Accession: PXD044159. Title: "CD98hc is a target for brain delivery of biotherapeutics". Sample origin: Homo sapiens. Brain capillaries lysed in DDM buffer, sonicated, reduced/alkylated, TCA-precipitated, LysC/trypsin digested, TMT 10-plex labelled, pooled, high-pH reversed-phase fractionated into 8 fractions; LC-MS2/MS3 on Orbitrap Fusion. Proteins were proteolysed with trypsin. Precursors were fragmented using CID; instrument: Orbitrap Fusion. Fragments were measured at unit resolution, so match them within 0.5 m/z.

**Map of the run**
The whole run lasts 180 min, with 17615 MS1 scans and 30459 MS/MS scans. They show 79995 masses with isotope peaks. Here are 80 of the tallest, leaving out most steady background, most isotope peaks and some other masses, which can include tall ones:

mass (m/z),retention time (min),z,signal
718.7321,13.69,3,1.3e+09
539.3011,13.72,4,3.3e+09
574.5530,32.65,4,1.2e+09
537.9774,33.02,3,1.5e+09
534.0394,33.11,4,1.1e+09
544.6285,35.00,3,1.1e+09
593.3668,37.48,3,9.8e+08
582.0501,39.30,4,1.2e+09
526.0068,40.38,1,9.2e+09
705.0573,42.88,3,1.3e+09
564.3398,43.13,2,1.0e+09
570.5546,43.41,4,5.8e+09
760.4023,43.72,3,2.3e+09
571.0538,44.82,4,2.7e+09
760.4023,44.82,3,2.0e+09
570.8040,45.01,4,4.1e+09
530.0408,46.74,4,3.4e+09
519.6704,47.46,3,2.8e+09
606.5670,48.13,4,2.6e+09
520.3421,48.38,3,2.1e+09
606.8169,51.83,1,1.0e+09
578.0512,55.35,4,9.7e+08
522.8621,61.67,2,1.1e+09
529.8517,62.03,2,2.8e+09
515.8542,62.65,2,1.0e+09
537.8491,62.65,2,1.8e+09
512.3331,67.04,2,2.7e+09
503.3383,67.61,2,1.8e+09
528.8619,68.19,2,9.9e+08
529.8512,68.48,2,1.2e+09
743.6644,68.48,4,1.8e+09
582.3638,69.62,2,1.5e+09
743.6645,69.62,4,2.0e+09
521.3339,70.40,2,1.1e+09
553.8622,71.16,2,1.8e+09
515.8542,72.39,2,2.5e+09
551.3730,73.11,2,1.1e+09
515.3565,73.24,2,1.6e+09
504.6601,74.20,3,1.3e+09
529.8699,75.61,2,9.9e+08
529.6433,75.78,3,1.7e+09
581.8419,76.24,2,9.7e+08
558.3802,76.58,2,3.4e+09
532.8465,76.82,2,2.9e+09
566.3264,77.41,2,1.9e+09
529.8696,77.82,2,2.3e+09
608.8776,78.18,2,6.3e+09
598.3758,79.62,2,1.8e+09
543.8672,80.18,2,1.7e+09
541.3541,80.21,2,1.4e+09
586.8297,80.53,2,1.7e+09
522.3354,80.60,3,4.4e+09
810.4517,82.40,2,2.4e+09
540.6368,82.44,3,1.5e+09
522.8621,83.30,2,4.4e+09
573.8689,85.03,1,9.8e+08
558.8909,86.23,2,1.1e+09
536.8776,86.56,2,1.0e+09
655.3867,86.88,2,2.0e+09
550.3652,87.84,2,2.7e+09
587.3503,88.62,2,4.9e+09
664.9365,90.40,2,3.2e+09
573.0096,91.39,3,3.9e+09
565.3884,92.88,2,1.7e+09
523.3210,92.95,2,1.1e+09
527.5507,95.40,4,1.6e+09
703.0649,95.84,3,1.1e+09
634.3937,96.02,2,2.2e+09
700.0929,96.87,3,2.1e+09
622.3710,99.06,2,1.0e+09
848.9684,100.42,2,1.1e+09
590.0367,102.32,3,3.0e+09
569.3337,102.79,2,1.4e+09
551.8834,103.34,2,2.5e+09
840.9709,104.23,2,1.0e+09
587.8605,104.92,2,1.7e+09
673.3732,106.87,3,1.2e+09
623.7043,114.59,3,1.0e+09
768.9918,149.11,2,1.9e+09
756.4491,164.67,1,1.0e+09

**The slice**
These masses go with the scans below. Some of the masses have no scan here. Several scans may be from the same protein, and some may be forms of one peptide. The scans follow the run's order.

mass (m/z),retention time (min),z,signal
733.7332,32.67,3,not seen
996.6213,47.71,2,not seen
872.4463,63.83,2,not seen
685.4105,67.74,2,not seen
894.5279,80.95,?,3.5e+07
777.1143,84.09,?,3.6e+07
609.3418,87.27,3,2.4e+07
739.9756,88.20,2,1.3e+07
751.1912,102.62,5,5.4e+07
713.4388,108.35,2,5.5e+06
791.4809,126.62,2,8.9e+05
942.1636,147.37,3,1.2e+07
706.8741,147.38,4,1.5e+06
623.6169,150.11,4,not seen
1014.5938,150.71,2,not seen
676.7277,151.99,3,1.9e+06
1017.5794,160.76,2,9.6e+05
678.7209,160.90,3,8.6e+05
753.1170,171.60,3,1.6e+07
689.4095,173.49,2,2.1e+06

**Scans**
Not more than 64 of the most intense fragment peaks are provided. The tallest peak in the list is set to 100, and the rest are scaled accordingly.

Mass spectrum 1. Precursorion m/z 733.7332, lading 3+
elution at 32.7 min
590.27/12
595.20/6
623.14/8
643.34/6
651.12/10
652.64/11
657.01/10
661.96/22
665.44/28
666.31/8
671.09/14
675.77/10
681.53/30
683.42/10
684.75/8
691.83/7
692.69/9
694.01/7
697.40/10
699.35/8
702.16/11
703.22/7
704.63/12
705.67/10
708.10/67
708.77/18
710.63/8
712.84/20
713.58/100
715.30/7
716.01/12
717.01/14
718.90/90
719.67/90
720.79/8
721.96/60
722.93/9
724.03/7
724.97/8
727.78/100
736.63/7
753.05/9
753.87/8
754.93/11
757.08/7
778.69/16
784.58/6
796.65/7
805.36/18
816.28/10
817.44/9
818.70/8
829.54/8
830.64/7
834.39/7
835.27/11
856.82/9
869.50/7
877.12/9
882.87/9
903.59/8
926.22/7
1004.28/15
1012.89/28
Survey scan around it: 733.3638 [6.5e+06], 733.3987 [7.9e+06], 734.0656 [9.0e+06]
Leading candidate: unassigned

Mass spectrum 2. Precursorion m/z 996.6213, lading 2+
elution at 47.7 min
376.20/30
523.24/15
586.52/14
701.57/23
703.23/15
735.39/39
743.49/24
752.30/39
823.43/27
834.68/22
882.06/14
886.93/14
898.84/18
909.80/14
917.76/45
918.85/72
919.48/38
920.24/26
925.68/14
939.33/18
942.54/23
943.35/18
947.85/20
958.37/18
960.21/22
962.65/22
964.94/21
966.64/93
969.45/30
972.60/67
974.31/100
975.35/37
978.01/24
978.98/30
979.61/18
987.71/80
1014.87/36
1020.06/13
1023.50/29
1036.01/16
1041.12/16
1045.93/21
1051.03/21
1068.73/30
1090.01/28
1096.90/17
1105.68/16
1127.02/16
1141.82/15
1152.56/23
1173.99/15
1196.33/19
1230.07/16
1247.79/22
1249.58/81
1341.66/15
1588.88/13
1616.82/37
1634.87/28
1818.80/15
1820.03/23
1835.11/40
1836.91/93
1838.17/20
Leading candidate: (+229.16)-K(+229.16)RPETVATQFK(+229.16), probable, 90%
From: Unconventional myosin-Ic (MYO1C, O00159)
Fragment assignments:
376.20/30 "y1"
523.24/15 "y2"
586.52/14 "none"
701.57/23 "none"
703.23/15 "y10^2"
735.39/39 "none"
743.49/24 "b2"
752.30/39 "y4"
823.43/27 "y5 or b3-NH3"
834.68/22 "none"
882.06/14 "none"
886.93/14 "none"
898.84/18 "none"
909.80/14 "none"
917.76/45 "none"
918.85/72 "none"
919.48/38 "none"
920.24/26 "none"
925.68/14 "none"
939.33/18 "none"
942.54/23 "none"
943.35/18 "none"
947.85/20 "none"
958.37/18 "none"
960.21/22 "none"
962.65/22 "none"
964.94/21 "none"
966.64/93 "none"
969.45/30 "b4"
972.60/67 "none"
974.31/100 "none"
975.35/37 "none"
978.01/24 "none"
978.98/30 "none"
979.61/18 "none"
987.71/80 "precursor-H2O^2"
1014.87/36 "none"
1020.06/13 "none"
1023.50/29 "y7"
1036.01/16 "none"
1041.12/16 "none"
1045.93/21 "none"
1051.03/21 "none"
1068.73/30 "none"
1090.01/28 "none"
1096.90/17 "none"
1105.68/16 "none"
1127.02/16 "none"
1141.82/15 "none"
1152.56/23 "y8"
1173.99/15 "none"
1196.33/19 "none"
1230.07/16 "none"
1247.79/22 "none"
1249.58/81 "y9"
1341.66/15 "b8"
1588.88/13 "a10"
1616.82/37 "b10"
1634.87/28 "none"
1818.80/15 "none"
1820.03/23 "none"
1835.11/40 "none"
1836.91/93 "none"
1838.17/20 "none"

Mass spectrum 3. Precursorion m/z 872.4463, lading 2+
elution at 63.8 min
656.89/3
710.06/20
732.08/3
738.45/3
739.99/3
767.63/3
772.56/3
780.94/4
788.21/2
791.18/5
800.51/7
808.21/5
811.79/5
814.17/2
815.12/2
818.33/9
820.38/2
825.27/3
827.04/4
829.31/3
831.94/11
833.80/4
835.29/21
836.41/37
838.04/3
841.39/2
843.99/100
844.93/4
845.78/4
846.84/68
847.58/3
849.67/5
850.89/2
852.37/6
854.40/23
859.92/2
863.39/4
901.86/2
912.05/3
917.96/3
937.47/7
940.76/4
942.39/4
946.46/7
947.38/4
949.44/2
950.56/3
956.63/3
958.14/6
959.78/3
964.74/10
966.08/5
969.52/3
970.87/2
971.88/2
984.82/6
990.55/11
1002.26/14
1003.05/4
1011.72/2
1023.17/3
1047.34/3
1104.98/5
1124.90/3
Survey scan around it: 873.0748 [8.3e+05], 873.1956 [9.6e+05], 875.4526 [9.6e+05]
Leading candidate: no reliable match

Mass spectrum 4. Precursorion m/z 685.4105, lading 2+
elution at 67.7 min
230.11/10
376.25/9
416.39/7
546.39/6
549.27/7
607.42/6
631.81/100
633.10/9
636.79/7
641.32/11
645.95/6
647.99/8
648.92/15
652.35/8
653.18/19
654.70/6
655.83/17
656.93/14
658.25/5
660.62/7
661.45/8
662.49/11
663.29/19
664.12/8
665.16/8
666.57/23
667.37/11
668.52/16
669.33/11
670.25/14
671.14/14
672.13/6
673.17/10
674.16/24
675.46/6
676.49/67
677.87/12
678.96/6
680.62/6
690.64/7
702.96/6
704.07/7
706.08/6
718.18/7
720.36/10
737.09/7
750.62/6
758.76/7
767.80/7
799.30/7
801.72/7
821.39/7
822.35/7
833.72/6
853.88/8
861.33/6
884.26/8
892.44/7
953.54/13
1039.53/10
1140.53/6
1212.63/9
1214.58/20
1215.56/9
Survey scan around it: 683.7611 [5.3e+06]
Leading candidate: (+229.16)-TFATSSGLK(+229.16), probable, 90%
From: Histone-lysine N-methyltransferase PRDM16 (PRDM16, Q9HAZ2) (or a close relative)
Fragment assignments:
230.11/10 "none"
376.25/9 "y1"
416.39/7 "none"
546.39/6 "y3"
549.27/7 "b3"
607.42/6 "none"
631.81/100 "none"
633.10/9 "none"
636.79/7 "none"
641.32/11 "none"
645.95/6 "none"
647.99/8 "none"
648.92/15 "none"
652.35/8 "none"
653.18/19 "none"
654.70/6 "none"
655.83/17 "none"
656.93/14 "none"
658.25/5 "none"
660.62/7 "none"
661.45/8 "none"
662.49/11 "none"
663.29/19 "none"
664.12/8 "none"
665.16/8 "none"
666.57/23 "none"
667.37/11 "none"
668.52/16 "none"
669.33/11 "none"
670.25/14 "none"
671.14/14 "none"
672.13/6 "none"
673.17/10 "none"
674.16/24 "none"
675.46/6 "none"
676.49/67 "precursor-H2O^2"
677.87/12 "none"
678.96/6 "none"
680.62/6 "none"
690.64/7 "none"
702.96/6 "none"
704.07/7 "none"
706.08/6 "none"
718.18/7 "none"
720.36/10 "y5"
737.09/7 "none"
750.62/6 "none"
758.76/7 "none"
767.80/7 "none"
799.30/7 "none"
801.72/7 "none"
821.39/7 "y6"
822.35/7 "none"
833.72/6 "none"
853.88/8 "none"
861.33/6 "none"
884.26/8 "none"
892.44/7 "y7"
953.54/13 "none"
1039.53/10 "y8"
1140.53/6 "none"
1212.63/9 "none"
1214.58/20 "none"
1215.56/9 "none"

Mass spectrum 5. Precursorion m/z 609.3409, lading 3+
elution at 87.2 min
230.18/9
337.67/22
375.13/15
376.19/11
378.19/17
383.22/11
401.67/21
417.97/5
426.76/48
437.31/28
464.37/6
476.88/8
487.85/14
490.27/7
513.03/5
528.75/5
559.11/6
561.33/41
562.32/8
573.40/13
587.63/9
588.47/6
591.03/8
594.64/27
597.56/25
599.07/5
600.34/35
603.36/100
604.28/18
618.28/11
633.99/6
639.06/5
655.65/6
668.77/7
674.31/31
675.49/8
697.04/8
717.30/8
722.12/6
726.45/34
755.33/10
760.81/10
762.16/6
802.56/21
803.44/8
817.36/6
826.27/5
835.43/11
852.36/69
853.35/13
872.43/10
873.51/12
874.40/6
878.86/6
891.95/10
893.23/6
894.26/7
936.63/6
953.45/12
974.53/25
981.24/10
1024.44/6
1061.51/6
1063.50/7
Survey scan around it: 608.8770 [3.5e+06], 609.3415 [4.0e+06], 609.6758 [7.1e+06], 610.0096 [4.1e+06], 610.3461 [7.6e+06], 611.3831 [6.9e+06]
Leading candidate: (+229.16)-ALFLQATPHQDISR, secure, 99%
From: Meteorin (METRN, Q9UJH8)
Fragment assignments:
230.18/9 "none"
337.67/22 "none"
375.13/15 "y3"
376.19/11 "none"
378.19/17 "y6^2"
383.22/11 "none"
401.67/21 "none"
417.97/5 "none"
426.76/48 "y7^2"
437.31/28 "none"
464.37/6 "none"
476.88/8 "none"
487.85/14 "b7^2"
490.27/7 "y4"
513.03/5 "none"
528.75/5 "none"
559.11/6 "none"
561.33/41 "b3"
562.32/8 "b3 M+1"
573.40/13 "none"
587.63/9 "none"
588.47/6 "none"
591.03/8 "none"
594.64/27 "none"
597.56/25 "none"
599.07/5 "none"
600.34/35 "none"
603.36/100 "precursor-H2O^3"
604.28/18 "none"
618.28/11 "y5"
633.99/6 "none"
639.06/5 "none"
655.65/6 "none"
668.77/7 "b10^2"
674.31/31 "b4"
675.49/8 "b4 M+1"
697.04/8 "none"
717.30/8 "none"
722.12/6 "none"
726.45/34 "b11^2"
755.33/10 "y6"
760.81/10 "none"
762.16/6 "none"
802.56/21 "b5"
803.44/8 "b5 M+1"
817.36/6 "none"
826.27/5 "none"
835.43/11 "none"
852.36/69 "y7"
853.35/13 "y7 M+1"
872.43/10 "none"
873.51/12 "b6"
874.40/6 "b6 M+1"
878.86/6 "none"
891.95/10 "none"
893.23/6 "none"
894.26/7 "none"
936.63/6 "none"
953.45/12 "y8"
974.53/25 "b7"
981.24/10 "none"
1024.44/6 "y9"
1061.51/6 "none"
1063.50/7 "none"

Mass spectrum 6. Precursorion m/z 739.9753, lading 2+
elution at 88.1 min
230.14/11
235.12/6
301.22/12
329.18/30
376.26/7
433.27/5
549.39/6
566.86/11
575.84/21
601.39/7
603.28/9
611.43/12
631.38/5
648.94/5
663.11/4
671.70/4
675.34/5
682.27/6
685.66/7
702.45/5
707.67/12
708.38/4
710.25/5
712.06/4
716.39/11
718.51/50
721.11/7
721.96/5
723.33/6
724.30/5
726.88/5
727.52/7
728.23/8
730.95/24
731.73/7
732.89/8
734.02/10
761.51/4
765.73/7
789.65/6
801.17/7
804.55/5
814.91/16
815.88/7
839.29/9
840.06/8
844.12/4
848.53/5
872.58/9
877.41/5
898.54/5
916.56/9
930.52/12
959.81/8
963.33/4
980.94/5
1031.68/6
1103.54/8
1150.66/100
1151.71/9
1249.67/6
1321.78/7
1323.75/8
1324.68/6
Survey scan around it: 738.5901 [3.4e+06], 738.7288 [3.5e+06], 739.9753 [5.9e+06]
Leading candidate: (+229.16)-VPHTVLNLK(+229.16), secure, 98%
From: Agrin (AGRN, O00468)
Fragment assignments:
230.14/11 "none"
235.12/6 "none"
301.22/12 "a1"
329.18/30 "b1"
376.26/7 "y1"
433.27/5 "none"
549.39/6 "none"
566.86/11 "y8-H2O^2"
575.84/21 "y8^2"
601.39/7 "none"
603.28/9 "y3"
611.43/12 "none"
631.38/5 "none"
648.94/5 "none"
663.11/4 "none"
671.70/4 "none"
675.34/5 "none"
682.27/6 "none"
685.66/7 "none"
702.45/5 "none"
707.67/12 "none"
708.38/4 "none"
710.25/5 "none"
712.06/4 "none"
716.39/11 "y4"
718.51/50 "none"
721.11/7 "none"
721.96/5 "none"
723.33/6 "none"
724.30/5 "none"
726.88/5 "none"
727.52/7 "none"
728.23/8 "none"
730.95/24 "precursor-H2O^2"
731.73/7 "none"
732.89/8 "none"
734.02/10 "none"
761.51/4 "none"
765.73/7 "none"
789.65/6 "none"
801.17/7 "none"
804.55/5 "none"
814.91/16 "none"
815.88/7 "none"
839.29/9 "none"
840.06/8 "none"
844.12/4 "none"
848.53/5 "a6"
872.58/9 "none"
877.41/5 "none"
898.54/5 "y6-H2O"
916.56/9 "y6"
930.52/12 "none"
959.81/8 "none"
963.33/4 "none"
980.94/5 "none"
1031.68/6 "none"
1103.54/8 "b8"
1150.66/100 "y8"
1151.71/9 "y8 M+1"
1249.67/6 "none"
1321.78/7 "none"
1323.75/8 "none"
1324.68/6 "none"

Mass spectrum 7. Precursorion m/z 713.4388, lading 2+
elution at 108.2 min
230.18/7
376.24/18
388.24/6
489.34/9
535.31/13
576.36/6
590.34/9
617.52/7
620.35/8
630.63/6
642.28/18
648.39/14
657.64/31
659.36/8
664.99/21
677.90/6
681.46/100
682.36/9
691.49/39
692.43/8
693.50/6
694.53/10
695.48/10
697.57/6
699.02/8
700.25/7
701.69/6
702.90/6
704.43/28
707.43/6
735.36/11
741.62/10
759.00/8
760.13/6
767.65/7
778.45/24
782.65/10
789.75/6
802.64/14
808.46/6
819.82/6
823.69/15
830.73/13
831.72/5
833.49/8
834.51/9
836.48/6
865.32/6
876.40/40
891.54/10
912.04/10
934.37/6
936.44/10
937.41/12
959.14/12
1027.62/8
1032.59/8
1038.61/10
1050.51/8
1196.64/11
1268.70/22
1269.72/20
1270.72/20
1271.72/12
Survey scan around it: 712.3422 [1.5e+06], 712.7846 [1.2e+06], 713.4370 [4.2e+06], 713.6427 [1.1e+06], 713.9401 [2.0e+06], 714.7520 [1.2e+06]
Leading candidate: (+229.16)-GTFLSTTLK(+229.16), secure, 99%
From: Membrane-associated guanylate kinase, WW and PDZ domain-containing protein 2 (MAGI2, Q86UL8)
Fragment assignments:
230.18/7 "none"
376.24/18 "y1"
388.24/6 "b2"
489.34/9 "y2"
535.31/13 "b3"
576.36/6 "none"
590.34/9 "y3"
617.52/7 "none"
620.35/8 "a4"
630.63/6 "none"
642.28/18 "none"
648.39/14 "b4"
657.64/31 "none"
659.36/8 "none"
664.99/21 "none"
677.90/6 "none"
681.46/100 "none"
682.36/9 "none"
691.49/39 "y4"
692.43/8 "y4 M+1"
693.50/6 "none"
694.53/10 "none"
695.48/10 "none"
697.57/6 "none"
699.02/8 "none"
700.25/7 "none"
701.69/6 "none"
702.90/6 "none"
704.43/28 "precursor-H2O^2"
707.43/6 "a5"
735.36/11 "b5"
741.62/10 "none"
759.00/8 "none"
760.13/6 "none"
767.65/7 "none"
778.45/24 "y5"
782.65/10 "none"
789.75/6 "none"
802.64/14 "none"
808.46/6 "a6"
819.82/6 "none"
823.69/15 "none"
830.73/13 "none"
831.72/5 "none"
833.49/8 "none"
834.51/9 "none"
836.48/6 "b6"
865.32/6 "none"
876.40/40 "none"
891.54/10 "y6"
912.04/10 "none"
934.37/6 "none"
936.44/10 "none"
937.41/12 "b7"
959.14/12 "none"
1027.62/8 "none"
1032.59/8 "b8-H2O"
1038.61/10 "y7"
1050.51/8 "b8"
1196.64/11 "none"
1268.70/22 "none"
1269.72/20 "none"
1270.72/20 "none"
1271.72/12 "none"

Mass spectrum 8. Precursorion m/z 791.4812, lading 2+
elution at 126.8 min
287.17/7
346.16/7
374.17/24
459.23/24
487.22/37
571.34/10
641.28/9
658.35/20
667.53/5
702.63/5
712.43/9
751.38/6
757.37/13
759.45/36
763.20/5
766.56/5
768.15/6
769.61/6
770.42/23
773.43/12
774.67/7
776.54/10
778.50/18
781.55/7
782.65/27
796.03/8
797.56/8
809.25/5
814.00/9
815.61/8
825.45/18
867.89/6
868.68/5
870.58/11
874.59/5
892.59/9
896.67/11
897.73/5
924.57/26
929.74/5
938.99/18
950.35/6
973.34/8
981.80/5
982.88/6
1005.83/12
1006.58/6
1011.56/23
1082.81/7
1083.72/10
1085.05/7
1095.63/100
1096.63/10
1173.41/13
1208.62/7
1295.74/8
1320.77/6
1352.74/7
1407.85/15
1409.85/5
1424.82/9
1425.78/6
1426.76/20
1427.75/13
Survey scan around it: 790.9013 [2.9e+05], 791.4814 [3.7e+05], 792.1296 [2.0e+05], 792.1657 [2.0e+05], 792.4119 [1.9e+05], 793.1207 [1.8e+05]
Leading candidate: (+229.16)-GSLPQLVSPIVSR, secure, 99%
From: Multiple PDZ domain protein (MPDZ, O75970)
Fragment assignments:
287.17/7 "b1"
346.16/7 "a2"
374.17/24 "b2"
459.23/24 "a3"
487.22/37 "b3"
571.34/10 "y5"
641.28/9 "y6-NH3"
658.35/20 "y6"
667.53/5 "none"
702.63/5 "none"
712.43/9 "b5"
751.38/6 "none"
757.37/13 "y7"
759.45/36 "none"
763.20/5 "none"
766.56/5 "none"
768.15/6 "none"
769.61/6 "none"
770.42/23 "none"
773.43/12 "none"
774.67/7 "none"
776.54/10 "none"
778.50/18 "none"
781.55/7 "none"
782.65/27 "precursor-H2O^2"
796.03/8 "none"
797.56/8 "a6"
809.25/5 "none"
814.00/9 "none"
815.61/8 "none"
825.45/18 "b6"
867.89/6 "none"
868.68/5 "none"
870.58/11 "y8"
874.59/5 "none"
892.59/9 "none"
896.67/11 "none"
897.73/5 "none"
924.57/26 "b7"
929.74/5 "none"
938.99/18 "none"
950.35/6 "none"
973.34/8 "none"
981.80/5 "none"
982.88/6 "none"
1005.83/12 "none"
1006.58/6 "none"
1011.56/23 "b8"
1082.81/7 "none"
1083.72/10 "none"
1085.05/7 "none"
1095.63/100 "y10"
1096.63/10 "y10 M+1"
1173.41/13 "none"
1208.62/7 "y11"
1295.74/8 "y12"
1320.77/6 "b11"
1352.74/7 "none"
1407.85/15 "b12"
1409.85/5 "none"
1424.82/9 "none"
1425.78/6 "none"
1426.76/20 "none"
1427.75/13 "none"

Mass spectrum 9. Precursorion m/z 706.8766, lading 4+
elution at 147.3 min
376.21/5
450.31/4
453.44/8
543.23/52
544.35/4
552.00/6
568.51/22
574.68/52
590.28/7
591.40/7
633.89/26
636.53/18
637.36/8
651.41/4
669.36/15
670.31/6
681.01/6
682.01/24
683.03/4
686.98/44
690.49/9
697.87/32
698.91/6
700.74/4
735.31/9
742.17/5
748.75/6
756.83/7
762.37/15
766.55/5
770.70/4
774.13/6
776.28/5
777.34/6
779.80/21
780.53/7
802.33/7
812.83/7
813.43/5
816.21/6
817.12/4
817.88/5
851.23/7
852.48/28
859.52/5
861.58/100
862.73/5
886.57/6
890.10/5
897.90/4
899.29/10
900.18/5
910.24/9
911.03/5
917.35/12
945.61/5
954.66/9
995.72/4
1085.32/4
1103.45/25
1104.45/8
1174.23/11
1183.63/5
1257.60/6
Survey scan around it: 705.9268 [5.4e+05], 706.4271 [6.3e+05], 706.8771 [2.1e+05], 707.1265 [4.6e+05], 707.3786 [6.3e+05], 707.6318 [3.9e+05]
Leading candidate: (+229.16)-SLC(+57.02)PETWPTWAGRPQDGVAVLVR, secure, 99%
From: Unconventional myosin-Ic (MYO1C, O00159)
Fragment assignments:
376.21/5 "none"
450.31/4 "none"
453.44/8 "none"
543.23/52 "none"
544.35/4 "none"
552.00/6 "none"
568.51/22 "none"
574.68/52 "y16^3"
590.28/7 "b3"
591.40/7 "none"
633.89/26 "y12^2"
636.53/18 "none"
637.36/8 "none"
651.41/4 "none"
669.36/15 "y13^2 or b4-H2O"
670.31/6 "none"
681.01/6 "none"
682.01/24 "none"
683.03/4 "none"
686.98/44 "none"
690.49/9 "none"
697.87/32 "none"
698.91/6 "none"
700.74/4 "none"
735.31/9 "none"
742.17/5 "none"
748.75/6 "none"
756.83/7 "none"
762.37/15 "y14^2"
766.55/5 "none"
770.70/4 "none"
774.13/6 "none"
776.28/5 "none"
777.34/6 "none"
779.80/21 "b11^2"
780.53/7 "none"
802.33/7 "none"
812.83/7 "y15^2"
813.43/5 "none"
816.21/6 "b5"
817.12/4 "none"
817.88/5 "none"
851.23/7 "none"
852.48/28 "y16-H2O^2"
859.52/5 "none"
861.58/100 "y16^2"
862.73/5 "none"
886.57/6 "b13^2"
890.10/5 "none"
897.90/4 "none"
899.29/10 "b6-H2O"
900.18/5 "b6-H2O M+1"
910.24/9 "none"
911.03/5 "none"
917.35/12 "b6"
945.61/5 "none"
954.66/9 "y17^2"
995.72/4 "none"
1085.32/4 "none"
1103.45/25 "b7"
1104.45/8 "b7 M+1"
1174.23/11 "none"
1183.63/5 "none"
1257.60/6 "none"

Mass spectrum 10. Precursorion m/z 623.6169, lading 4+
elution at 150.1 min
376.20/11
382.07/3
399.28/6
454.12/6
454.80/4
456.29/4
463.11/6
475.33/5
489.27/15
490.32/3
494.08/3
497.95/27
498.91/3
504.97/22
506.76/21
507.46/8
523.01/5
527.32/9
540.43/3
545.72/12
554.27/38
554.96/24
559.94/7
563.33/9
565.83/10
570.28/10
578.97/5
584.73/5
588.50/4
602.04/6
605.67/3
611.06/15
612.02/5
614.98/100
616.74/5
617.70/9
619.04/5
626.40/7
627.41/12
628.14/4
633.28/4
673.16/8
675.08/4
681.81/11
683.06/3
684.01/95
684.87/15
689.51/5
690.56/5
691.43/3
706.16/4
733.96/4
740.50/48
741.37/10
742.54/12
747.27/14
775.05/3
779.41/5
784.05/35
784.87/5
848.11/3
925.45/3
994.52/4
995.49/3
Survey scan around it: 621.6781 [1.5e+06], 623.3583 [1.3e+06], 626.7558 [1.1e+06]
Leading candidate: (+229.16)-ILAVNGQSIINMPHADIVK(+229.16), secure, 99%
From: Membrane-associated guanylate kinase, WW and PDZ domain-containing protein 2 (MAGI2, Q86UL8)
Fragment assignments:
376.20/11 "y1"
382.07/3 "none"
399.28/6 "none"
454.12/6 "none"
454.80/4 "none"
456.29/4 "none"
463.11/6 "none"
475.33/5 "y2"
489.27/15 "none"
490.32/3 "none"
494.08/3 "none"
497.95/27 "none"
498.91/3 "none"
504.97/22 "y7^2"
506.76/21 "none"
507.46/8 "none"
523.01/5 "none"
527.32/9 "b3"
540.43/3 "none"
545.72/12 "none"
554.27/38 "b9-H2O^2"
554.96/24 "none"
559.94/7 "none"
563.33/9 "b9^2"
565.83/10 "y13^3"
570.28/10 "y3-H2O or y8^2"
578.97/5 "none"
584.73/5 "none"
588.50/4 "y3"
602.04/6 "none"
605.67/3 "none"
611.06/15 "b10-H2O^2"
612.02/5 "none"
614.98/100 "none"
616.74/5 "none"
617.70/9 "none"
619.04/5 "none"
626.40/7 "b4"
627.41/12 "y9^2"
628.14/4 "none"
633.28/4 "none"
673.16/8 "none"
675.08/4 "none"
681.81/11 "none"
683.06/3 "none"
684.01/95 "y10^2"
684.87/15 "none"
689.51/5 "none"
690.56/5 "none"
691.43/3 "none"
706.16/4 "none"
733.96/4 "none"
740.50/48 "b5 or y11^2"
741.37/10 "none"
742.54/12 "b12^2"
747.27/14 "none"
775.05/3 "none"
779.41/5 "b6-H2O"
784.05/35 "y12^2"
784.87/5 "none"
848.11/3 "y13^2"
925.45/3 "b7"
994.52/4 "b8-H2O"
995.49/3 "none"

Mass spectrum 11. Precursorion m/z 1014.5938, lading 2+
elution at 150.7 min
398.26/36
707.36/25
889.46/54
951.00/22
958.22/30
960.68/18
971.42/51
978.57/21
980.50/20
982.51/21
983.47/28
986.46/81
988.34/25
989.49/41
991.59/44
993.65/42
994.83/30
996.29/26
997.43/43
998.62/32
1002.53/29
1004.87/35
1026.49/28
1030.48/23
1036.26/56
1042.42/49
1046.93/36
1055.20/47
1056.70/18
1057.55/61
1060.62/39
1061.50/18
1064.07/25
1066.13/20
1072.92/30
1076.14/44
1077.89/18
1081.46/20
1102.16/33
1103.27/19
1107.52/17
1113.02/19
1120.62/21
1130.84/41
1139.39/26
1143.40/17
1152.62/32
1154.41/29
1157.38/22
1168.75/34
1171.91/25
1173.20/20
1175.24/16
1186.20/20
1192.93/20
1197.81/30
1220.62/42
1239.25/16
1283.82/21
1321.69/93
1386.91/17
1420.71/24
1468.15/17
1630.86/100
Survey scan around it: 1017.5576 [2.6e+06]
Leading candidate: IHFPLVTYAPIISAEK(+229.16), secure, 99%
From: Tubulin alpha-8 chain (TUBA8, Q9NY65)
Fragment assignments:
398.26/36 "b3"
707.36/25 "b6"
889.46/54 "y6"
951.00/22 "none"
958.22/30 "y15^2"
960.68/18 "none"
971.42/51 "b8"
978.57/21 "none"
980.50/20 "none"
982.51/21 "none"
983.47/28 "none"
986.46/81 "y7"
988.34/25 "none"
989.49/41 "none"
991.59/44 "none"
993.65/42 "none"
994.83/30 "none"
996.29/26 "none"
997.43/43 "none"
998.62/32 "none"
1002.53/29 "none"
1004.87/35 "none"
1026.49/28 "none"
1030.48/23 "none"
1036.26/56 "none"
1042.42/49 "b9"
1046.93/36 "none"
1055.20/47 "none"
1056.70/18 "none"
1057.55/61 "y8"
1060.62/39 "none"
1061.50/18 "none"
1064.07/25 "none"
1066.13/20 "none"
1072.92/30 "none"
1076.14/44 "none"
1077.89/18 "none"
1081.46/20 "none"
1102.16/33 "none"
1103.27/19 "none"
1107.52/17 "none"
1113.02/19 "none"
1120.62/21 "none"
1130.84/41 "none"
1139.39/26 "none"
1143.40/17 "none"
1152.62/32 "none"
1154.41/29 "none"
1157.38/22 "none"
1168.75/34 "none"
1171.91/25 "none"
1173.20/20 "none"
1175.24/16 "none"
1186.20/20 "none"
1192.93/20 "none"
1197.81/30 "none"
1220.62/42 "y9"
1239.25/16 "none"
1283.82/21 "none"
1321.69/93 "y10"
1386.91/17 "none"
1420.71/24 "y11"
1468.15/17 "none"
1630.86/100 "y13"

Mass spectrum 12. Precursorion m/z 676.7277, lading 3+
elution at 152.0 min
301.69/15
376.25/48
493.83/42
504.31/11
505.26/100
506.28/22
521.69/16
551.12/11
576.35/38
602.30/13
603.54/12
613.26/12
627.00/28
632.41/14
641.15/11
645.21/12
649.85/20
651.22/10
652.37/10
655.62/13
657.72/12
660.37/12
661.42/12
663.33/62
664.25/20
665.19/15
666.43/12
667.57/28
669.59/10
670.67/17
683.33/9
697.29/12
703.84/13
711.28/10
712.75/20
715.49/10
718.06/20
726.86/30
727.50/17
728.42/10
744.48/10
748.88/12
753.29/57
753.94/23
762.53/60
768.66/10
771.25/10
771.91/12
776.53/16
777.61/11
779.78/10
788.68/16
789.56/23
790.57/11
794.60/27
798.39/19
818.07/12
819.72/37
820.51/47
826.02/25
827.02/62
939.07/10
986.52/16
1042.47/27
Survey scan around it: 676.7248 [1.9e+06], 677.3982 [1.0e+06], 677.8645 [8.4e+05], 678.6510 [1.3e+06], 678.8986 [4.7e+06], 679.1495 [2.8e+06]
Leading candidate: IHFPLVTYAPIISAEK(+229.16), secure, 99%
From: Tubulin alpha-8 chain (TUBA8, Q9NY65)
Fragment assignments:
301.69/15 "none"
376.25/48 "y1"
493.83/42 "y7^2"
504.31/11 "none"
505.26/100 "y2"
506.28/22 "y2 M+1"
521.69/16 "b9^2"
551.12/11 "none"
576.35/38 "y3"
602.30/13 "none"
603.54/12 "none"
613.26/12 "none"
627.00/28 "b11^2"
632.41/14 "none"
641.15/11 "none"
645.21/12 "none"
649.85/20 "none"
651.22/10 "none"
652.37/10 "none"
655.62/13 "none"
657.72/12 "none"
660.37/12 "none"
661.42/12 "y10^2"
663.33/62 "y4"
664.25/20 "y4 M+1"
665.19/15 "none"
666.43/12 "none"
667.57/28 "none"
669.59/10 "none"
670.67/17 "none"
683.33/9 "b12^2"
697.29/12 "none"
703.84/13 "none"
711.28/10 "none"
712.75/20 "none"
715.49/10 "none"
718.06/20 "b13-H2O^2"
726.86/30 "b13^2"
727.50/17 "none"
728.42/10 "none"
744.48/10 "none"
748.88/12 "none"
753.29/57 "none"
753.94/23 "none"
762.53/60 "b14^2"
768.66/10 "none"
771.25/10 "none"
771.91/12 "none"
776.53/16 "y5"
777.61/11 "none"
779.78/10 "none"
788.68/16 "none"
789.56/23 "none"
790.57/11 "none"
794.60/27 "none"
798.39/19 "none"
818.07/12 "b15-H2O^2"
819.72/37 "none"
820.51/47 "none"
826.02/25 "none"
827.02/62 "b15^2"
939.07/10 "none"
986.52/16 "y7"
1042.47/27 "b9"

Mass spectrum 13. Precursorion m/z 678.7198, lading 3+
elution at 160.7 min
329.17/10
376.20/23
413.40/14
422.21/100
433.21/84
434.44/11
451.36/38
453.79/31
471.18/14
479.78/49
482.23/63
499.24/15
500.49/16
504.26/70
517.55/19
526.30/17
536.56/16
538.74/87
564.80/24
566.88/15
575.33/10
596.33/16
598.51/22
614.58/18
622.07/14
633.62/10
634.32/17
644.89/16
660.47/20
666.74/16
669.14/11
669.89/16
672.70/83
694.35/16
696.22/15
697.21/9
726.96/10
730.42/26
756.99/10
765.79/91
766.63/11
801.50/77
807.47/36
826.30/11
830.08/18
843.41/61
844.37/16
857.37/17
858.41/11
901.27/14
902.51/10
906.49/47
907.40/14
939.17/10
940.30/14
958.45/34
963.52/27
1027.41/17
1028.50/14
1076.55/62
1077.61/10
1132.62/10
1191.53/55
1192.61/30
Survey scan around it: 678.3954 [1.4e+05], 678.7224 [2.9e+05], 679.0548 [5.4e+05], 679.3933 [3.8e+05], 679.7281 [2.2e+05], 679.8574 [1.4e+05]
Leading candidate: (+229.16)-MSVFIVGIDPNGAAGK(+229.16), secure, 99%
From: Multiple PDZ domain protein (MPDZ, O75970)
Fragment assignments:
329.17/10 "none"
376.20/23 "y1"
413.40/14 "none"
422.21/100 "y7^2"
433.21/84 "y2"
434.44/11 "none"
451.36/38 "none"
453.79/31 "none"
471.18/14 "none"
479.78/49 "y8^2"
482.23/63 "none"
499.24/15 "none"
500.49/16 "none"
504.26/70 "y3"
517.55/19 "none"
526.30/17 "none"
536.56/16 "y9^2"
538.74/87 "b8^2"
564.80/24 "y10^2"
566.88/15 "none"
575.33/10 "y4"
596.33/16 "b9^2"
598.51/22 "none"
614.58/18 "y11^2"
622.07/14 "none"
633.62/10 "none"
634.32/17 "none"
644.89/16 "b10^2"
660.47/20 "none"
666.74/16 "none"
669.14/11 "none"
669.89/16 "none"
672.70/83 "precursor-H2O^3"
694.35/16 "b4"
696.22/15 "none"
697.21/9 "none"
726.96/10 "none"
730.42/26 "b12^2"
756.99/10 "b13-H2O^2"
765.79/91 "b13^2"
766.63/11 "none"
801.50/77 "b14^2"
807.47/36 "b5"
826.30/11 "none"
830.08/18 "b15^2"
843.41/61 "y7"
844.37/16 "y7 M+1"
857.37/17 "none"
858.41/11 "none"
901.27/14 "none"
902.51/10 "none"
906.49/47 "b6"
907.40/14 "b6 M+1"
939.17/10 "none"
940.30/14 "none"
958.45/34 "y8"
963.52/27 "b7"
1027.41/17 "none"
1028.50/14 "none"
1076.55/62 "b8"
1077.61/10 "b8 M+1"
1132.62/10 "none"
1191.53/55 "b9"
1192.61/30 "b9 M+1"

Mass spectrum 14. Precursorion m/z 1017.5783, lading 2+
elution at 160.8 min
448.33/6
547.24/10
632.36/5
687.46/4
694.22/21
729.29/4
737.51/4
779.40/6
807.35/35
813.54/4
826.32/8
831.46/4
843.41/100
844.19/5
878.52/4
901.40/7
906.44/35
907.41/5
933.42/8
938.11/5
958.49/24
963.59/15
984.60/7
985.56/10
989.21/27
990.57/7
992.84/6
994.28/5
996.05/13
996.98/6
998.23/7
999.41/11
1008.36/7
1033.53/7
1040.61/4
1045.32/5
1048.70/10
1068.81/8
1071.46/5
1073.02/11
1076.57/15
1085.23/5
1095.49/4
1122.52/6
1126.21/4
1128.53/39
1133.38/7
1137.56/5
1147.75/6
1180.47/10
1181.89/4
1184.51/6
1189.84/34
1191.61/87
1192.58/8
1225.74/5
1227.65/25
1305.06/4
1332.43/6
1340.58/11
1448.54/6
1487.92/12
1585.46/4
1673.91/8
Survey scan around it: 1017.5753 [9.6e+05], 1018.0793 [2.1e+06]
Same neutral mass as scan 13, at another charge and at about the same time. The peaks in common include that scan's b4, b5, b6, b7, b8, b9, y7 and y8.
Leading candidate: (+229.16)-MSVFIVGIDPNGAAGK(+229.16), secure, 99%
From: Multiple PDZ domain protein (MPDZ, O75970)
Fragment assignments:
448.33/6 "b2"
547.24/10 "b3"
632.36/5 "y5"
687.46/4 "none"
694.22/21 "b4"
729.29/4 "y6-NH3"
737.51/4 "none"
779.40/6 "a5"
807.35/35 "b5"
813.54/4 "none"
826.32/8 "y7-NH3"
831.46/4 "none"
843.41/100 "y7"
844.19/5 "none"
878.52/4 "a6"
901.40/7 "none"
906.44/35 "b6"
907.41/5 "b6 M+1"
933.42/8 "none"
938.11/5 "none"
958.49/24 "y8"
963.59/15 "b7"
984.60/7 "none"
985.56/10 "none"
989.21/27 "none"
990.57/7 "none"
992.84/6 "none"
994.28/5 "none"
996.05/13 "none"
996.98/6 "none"
998.23/7 "none"
999.41/11 "none"
1008.36/7 "none"
1033.53/7 "none"
1040.61/4 "none"
1045.32/5 "none"
1048.70/10 "none"
1068.81/8 "none"
1071.46/5 "y9"
1073.02/11 "none"
1076.57/15 "b8"
1085.23/5 "none"
1095.49/4 "none"
1122.52/6 "none"
1126.21/4 "none"
1128.53/39 "y10"
1133.38/7 "none"
1137.56/5 "none"
1147.75/6 "none"
1180.47/10 "none"
1181.89/4 "none"
1184.51/6 "none"
1189.84/34 "none"
1191.61/87 "b9"
1192.58/8 "b9 M+1"
1225.74/5 "none"
1227.65/25 "y11"
1305.06/4 "none"
1332.43/6 "none"
1340.58/11 "y12"
1448.54/6 "none"
1487.92/12 "y13"
1585.46/4 "none"
1673.91/8 "y15"

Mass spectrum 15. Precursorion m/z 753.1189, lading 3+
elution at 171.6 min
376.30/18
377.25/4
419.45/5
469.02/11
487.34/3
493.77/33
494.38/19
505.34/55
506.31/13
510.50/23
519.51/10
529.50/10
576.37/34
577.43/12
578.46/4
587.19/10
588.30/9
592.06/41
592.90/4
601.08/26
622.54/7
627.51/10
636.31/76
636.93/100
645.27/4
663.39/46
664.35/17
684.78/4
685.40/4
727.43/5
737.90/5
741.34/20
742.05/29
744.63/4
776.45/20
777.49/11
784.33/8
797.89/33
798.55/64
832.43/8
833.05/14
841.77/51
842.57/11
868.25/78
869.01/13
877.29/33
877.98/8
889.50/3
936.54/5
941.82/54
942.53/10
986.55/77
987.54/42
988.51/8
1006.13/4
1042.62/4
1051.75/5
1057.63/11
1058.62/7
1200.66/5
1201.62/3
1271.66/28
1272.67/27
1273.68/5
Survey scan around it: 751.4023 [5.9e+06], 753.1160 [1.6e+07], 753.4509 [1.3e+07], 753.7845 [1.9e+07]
Relative to scan 11, the neutral mass is about 229.16 Da heavier. The peaks in common include scan 11's y7 and y8. Moved by the same mass: scan 11's b6 to 936.54, b8 to 1200.66, b9 to 1271.66.
Leading candidate: (+229.16)-IHFPLVTYAPIISAEK(+229.16), secure, 99%
From: Tubulin alpha-8 chain (TUBA8, Q9NY65)
Fragment assignments:
376.30/18 "y1"
377.25/4 "y1 M+1"
419.45/5 "b5^2"
469.02/11 "b6^2"
487.34/3 "y2-H2O"
493.77/33 "y7^2"
494.38/19 "none"
505.34/55 "y2"
506.31/13 "y2 M+1"
510.50/23 "none"
519.51/10 "b7^2"
529.50/10 "y8^2"
576.37/34 "y3"
577.43/12 "y3 M+1"
578.46/4 "none"
587.19/10 "none"
588.30/9 "none"
592.06/41 "b8-H2O^2"
592.90/4 "none"
601.08/26 "b8^2"
622.54/7 "none"
627.51/10 "b9-H2O^2 or b3"
636.31/76 "b9^2"
636.93/100 "none"
645.27/4 "none"
663.39/46 "y4"
664.35/17 "y4 M+1"
684.78/4 "b10^2"
685.40/4 "none"
727.43/5 "none"
737.90/5 "none"
741.34/20 "b11^2"
742.05/29 "none"
744.63/4 "none"
776.45/20 "y5"
777.49/11 "y5 M+1"
784.33/8 "none"
797.89/33 "b12^2"
798.55/64 "none"
832.43/8 "b13-H2O^2"
833.05/14 "none"
841.77/51 "b13^2"
842.57/11 "none"
868.25/78 "b14-H2O^2"
869.01/13 "none"
877.29/33 "b14^2"
877.98/8 "none"
889.50/3 "none"
936.54/5 "b6"
941.82/54 "b15^2"
942.53/10 "none"
986.55/77 "y7"
987.54/42 "y7 M+1"
988.51/8 "none"
1006.13/4 "none"
1042.62/4 "none"
1051.75/5 "none"
1057.63/11 "y8"
1058.62/7 "y8 M+1"
1200.66/5 "b8"
1201.62/3 "b8 M+1"
1271.66/28 "b9"
1272.67/27 "b9 M+1"
1273.68/5 "none"

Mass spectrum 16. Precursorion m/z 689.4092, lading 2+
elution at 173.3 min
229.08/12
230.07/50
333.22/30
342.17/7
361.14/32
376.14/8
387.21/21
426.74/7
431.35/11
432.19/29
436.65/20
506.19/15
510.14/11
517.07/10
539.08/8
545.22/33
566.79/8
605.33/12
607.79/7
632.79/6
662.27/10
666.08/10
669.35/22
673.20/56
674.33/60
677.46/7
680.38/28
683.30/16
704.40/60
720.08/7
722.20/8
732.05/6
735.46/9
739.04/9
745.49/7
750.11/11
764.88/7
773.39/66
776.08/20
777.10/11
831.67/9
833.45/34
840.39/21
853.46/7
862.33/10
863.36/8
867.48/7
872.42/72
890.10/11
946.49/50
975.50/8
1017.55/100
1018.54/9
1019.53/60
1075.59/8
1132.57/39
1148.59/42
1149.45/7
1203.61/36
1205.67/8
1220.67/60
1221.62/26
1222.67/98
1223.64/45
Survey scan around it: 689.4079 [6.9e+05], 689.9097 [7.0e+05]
Leading candidate: (+229.16)-MALEVVFLAR, secure, 99%
From: Agrin (AGRN, O00468)
Fragment assignments:
229.08/12 "y2-NH3"
230.07/50 "none"
333.22/30 "a1"
342.17/7 "y3-NH3"
361.14/32 "b1"
376.14/8 "none"
387.21/21 "none"
426.74/7 "none"
431.35/11 "none"
432.19/29 "b2"
436.65/20 "none"
506.19/15 "y4"
510.14/11 "none"
517.07/10 "none"
539.08/8 "none"
545.22/33 "b3"
566.79/8 "none"
605.33/12 "y5"
607.79/7 "none"
632.79/6 "none"
662.27/10 "none"
666.08/10 "none"
669.35/22 "none"
673.20/56 "none"
674.33/60 "b4"
677.46/7 "none"
680.38/28 "precursor-H2O^2"
683.30/16 "none"
704.40/60 "y6"
720.08/7 "none"
722.20/8 "none"
732.05/6 "none"
735.46/9 "none"
739.04/9 "none"
745.49/7 "a5"
750.11/11 "none"
764.88/7 "none"
773.39/66 "b5"
776.08/20 "none"
777.10/11 "none"
831.67/9 "none"
833.45/34 "y7"
840.39/21 "none"
853.46/7 "none"
862.33/10 "none"
863.36/8 "none"
867.48/7 "none"
872.42/72 "b6"
890.10/11 "none"
946.49/50 "y8"
975.50/8 "none"
1017.55/100 "y9"
1018.54/9 "y9 M+1"
1019.53/60 "b7"
1075.59/8 "none"
1132.57/39 "b8"
1148.59/42 "none"
1149.45/7 "none"
1203.61/36 "b9"
1205.67/8 "none"
1220.67/60 "none"
1221.62/26 "none"
1222.67/98 "none"
1223.64/45 "none"

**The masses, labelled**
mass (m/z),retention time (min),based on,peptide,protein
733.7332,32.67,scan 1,unassigned,-
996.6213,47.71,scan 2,(+229.16)-K(+229.16)RPETVATQFK(+229.16),MYO1C
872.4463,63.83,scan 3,unassigned,-
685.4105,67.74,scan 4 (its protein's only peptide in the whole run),(+229.16)-TFATSSGLK(+229.16),PRDM16 (or a close relative) (rests on one peptide)
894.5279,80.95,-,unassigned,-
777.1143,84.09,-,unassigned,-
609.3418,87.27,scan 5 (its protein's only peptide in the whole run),(+229.16)-ALFLQATPHQDISR,METRN (rests on one peptide)
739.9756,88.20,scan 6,(+229.16)-VPHTVLNLK(+229.16),AGRN
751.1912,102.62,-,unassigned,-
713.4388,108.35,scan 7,(+229.16)-GTFLSTTLK(+229.16),MAGI2
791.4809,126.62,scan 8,(+229.16)-GSLPQLVSPIVSR,MPDZ
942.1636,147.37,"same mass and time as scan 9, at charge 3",(+229.16)-SLC(+57.02)PETWPTWAGRPQDGVAVLVR,MYO1C
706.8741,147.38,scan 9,(+229.16)-SLC(+57.02)PETWPTWAGRPQDGVAVLVR,MYO1C
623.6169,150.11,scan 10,(+229.16)-ILAVNGQSIINMPHADIVK(+229.16),MAGI2
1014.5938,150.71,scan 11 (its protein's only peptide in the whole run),IHFPLVTYAPIISAEK(+229.16),TUBA8 (rests on one peptide)
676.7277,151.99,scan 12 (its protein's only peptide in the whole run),IHFPLVTYAPIISAEK(+229.16),TUBA8 (rests on one peptide)
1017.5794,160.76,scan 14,(+229.16)-MSVFIVGIDPNGAAGK(+229.16),MPDZ
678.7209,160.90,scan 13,(+229.16)-MSVFIVGIDPNGAAGK(+229.16),MPDZ
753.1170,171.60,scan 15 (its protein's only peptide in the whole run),(+229.16)-IHFPLVTYAPIISAEK(+229.16),TUBA8 (rests on one peptide)
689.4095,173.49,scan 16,(+229.16)-MALEVVFLAR,AGRN

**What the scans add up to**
- Scans 2 and 9: 2 peptides of Unconventional myosin-Ic (MYO1C, O00159). These scans cover residues 595-605 and 677-699 of its 1063 residues.
- Scans 6 and 16: 2 peptides of Agrin (AGRN, O00468). These scans cover residues 1662-1671 and 1756-1764 of its 2068 residues.
- Scans 7 and 10: 2 peptides of Membrane-associated guanylate kinase, WW and PDZ domain-containing protein 2 (MAGI2, Q86UL8). These scans cover residues 422-430 and 975-993 of its 1455 residues.
- Scans 8, 13 and 14: 2 peptides of Multiple PDZ domain protein (MPDZ, O75970). These scans cover residues 223-235 and 1373-1388 of its 2070 residues.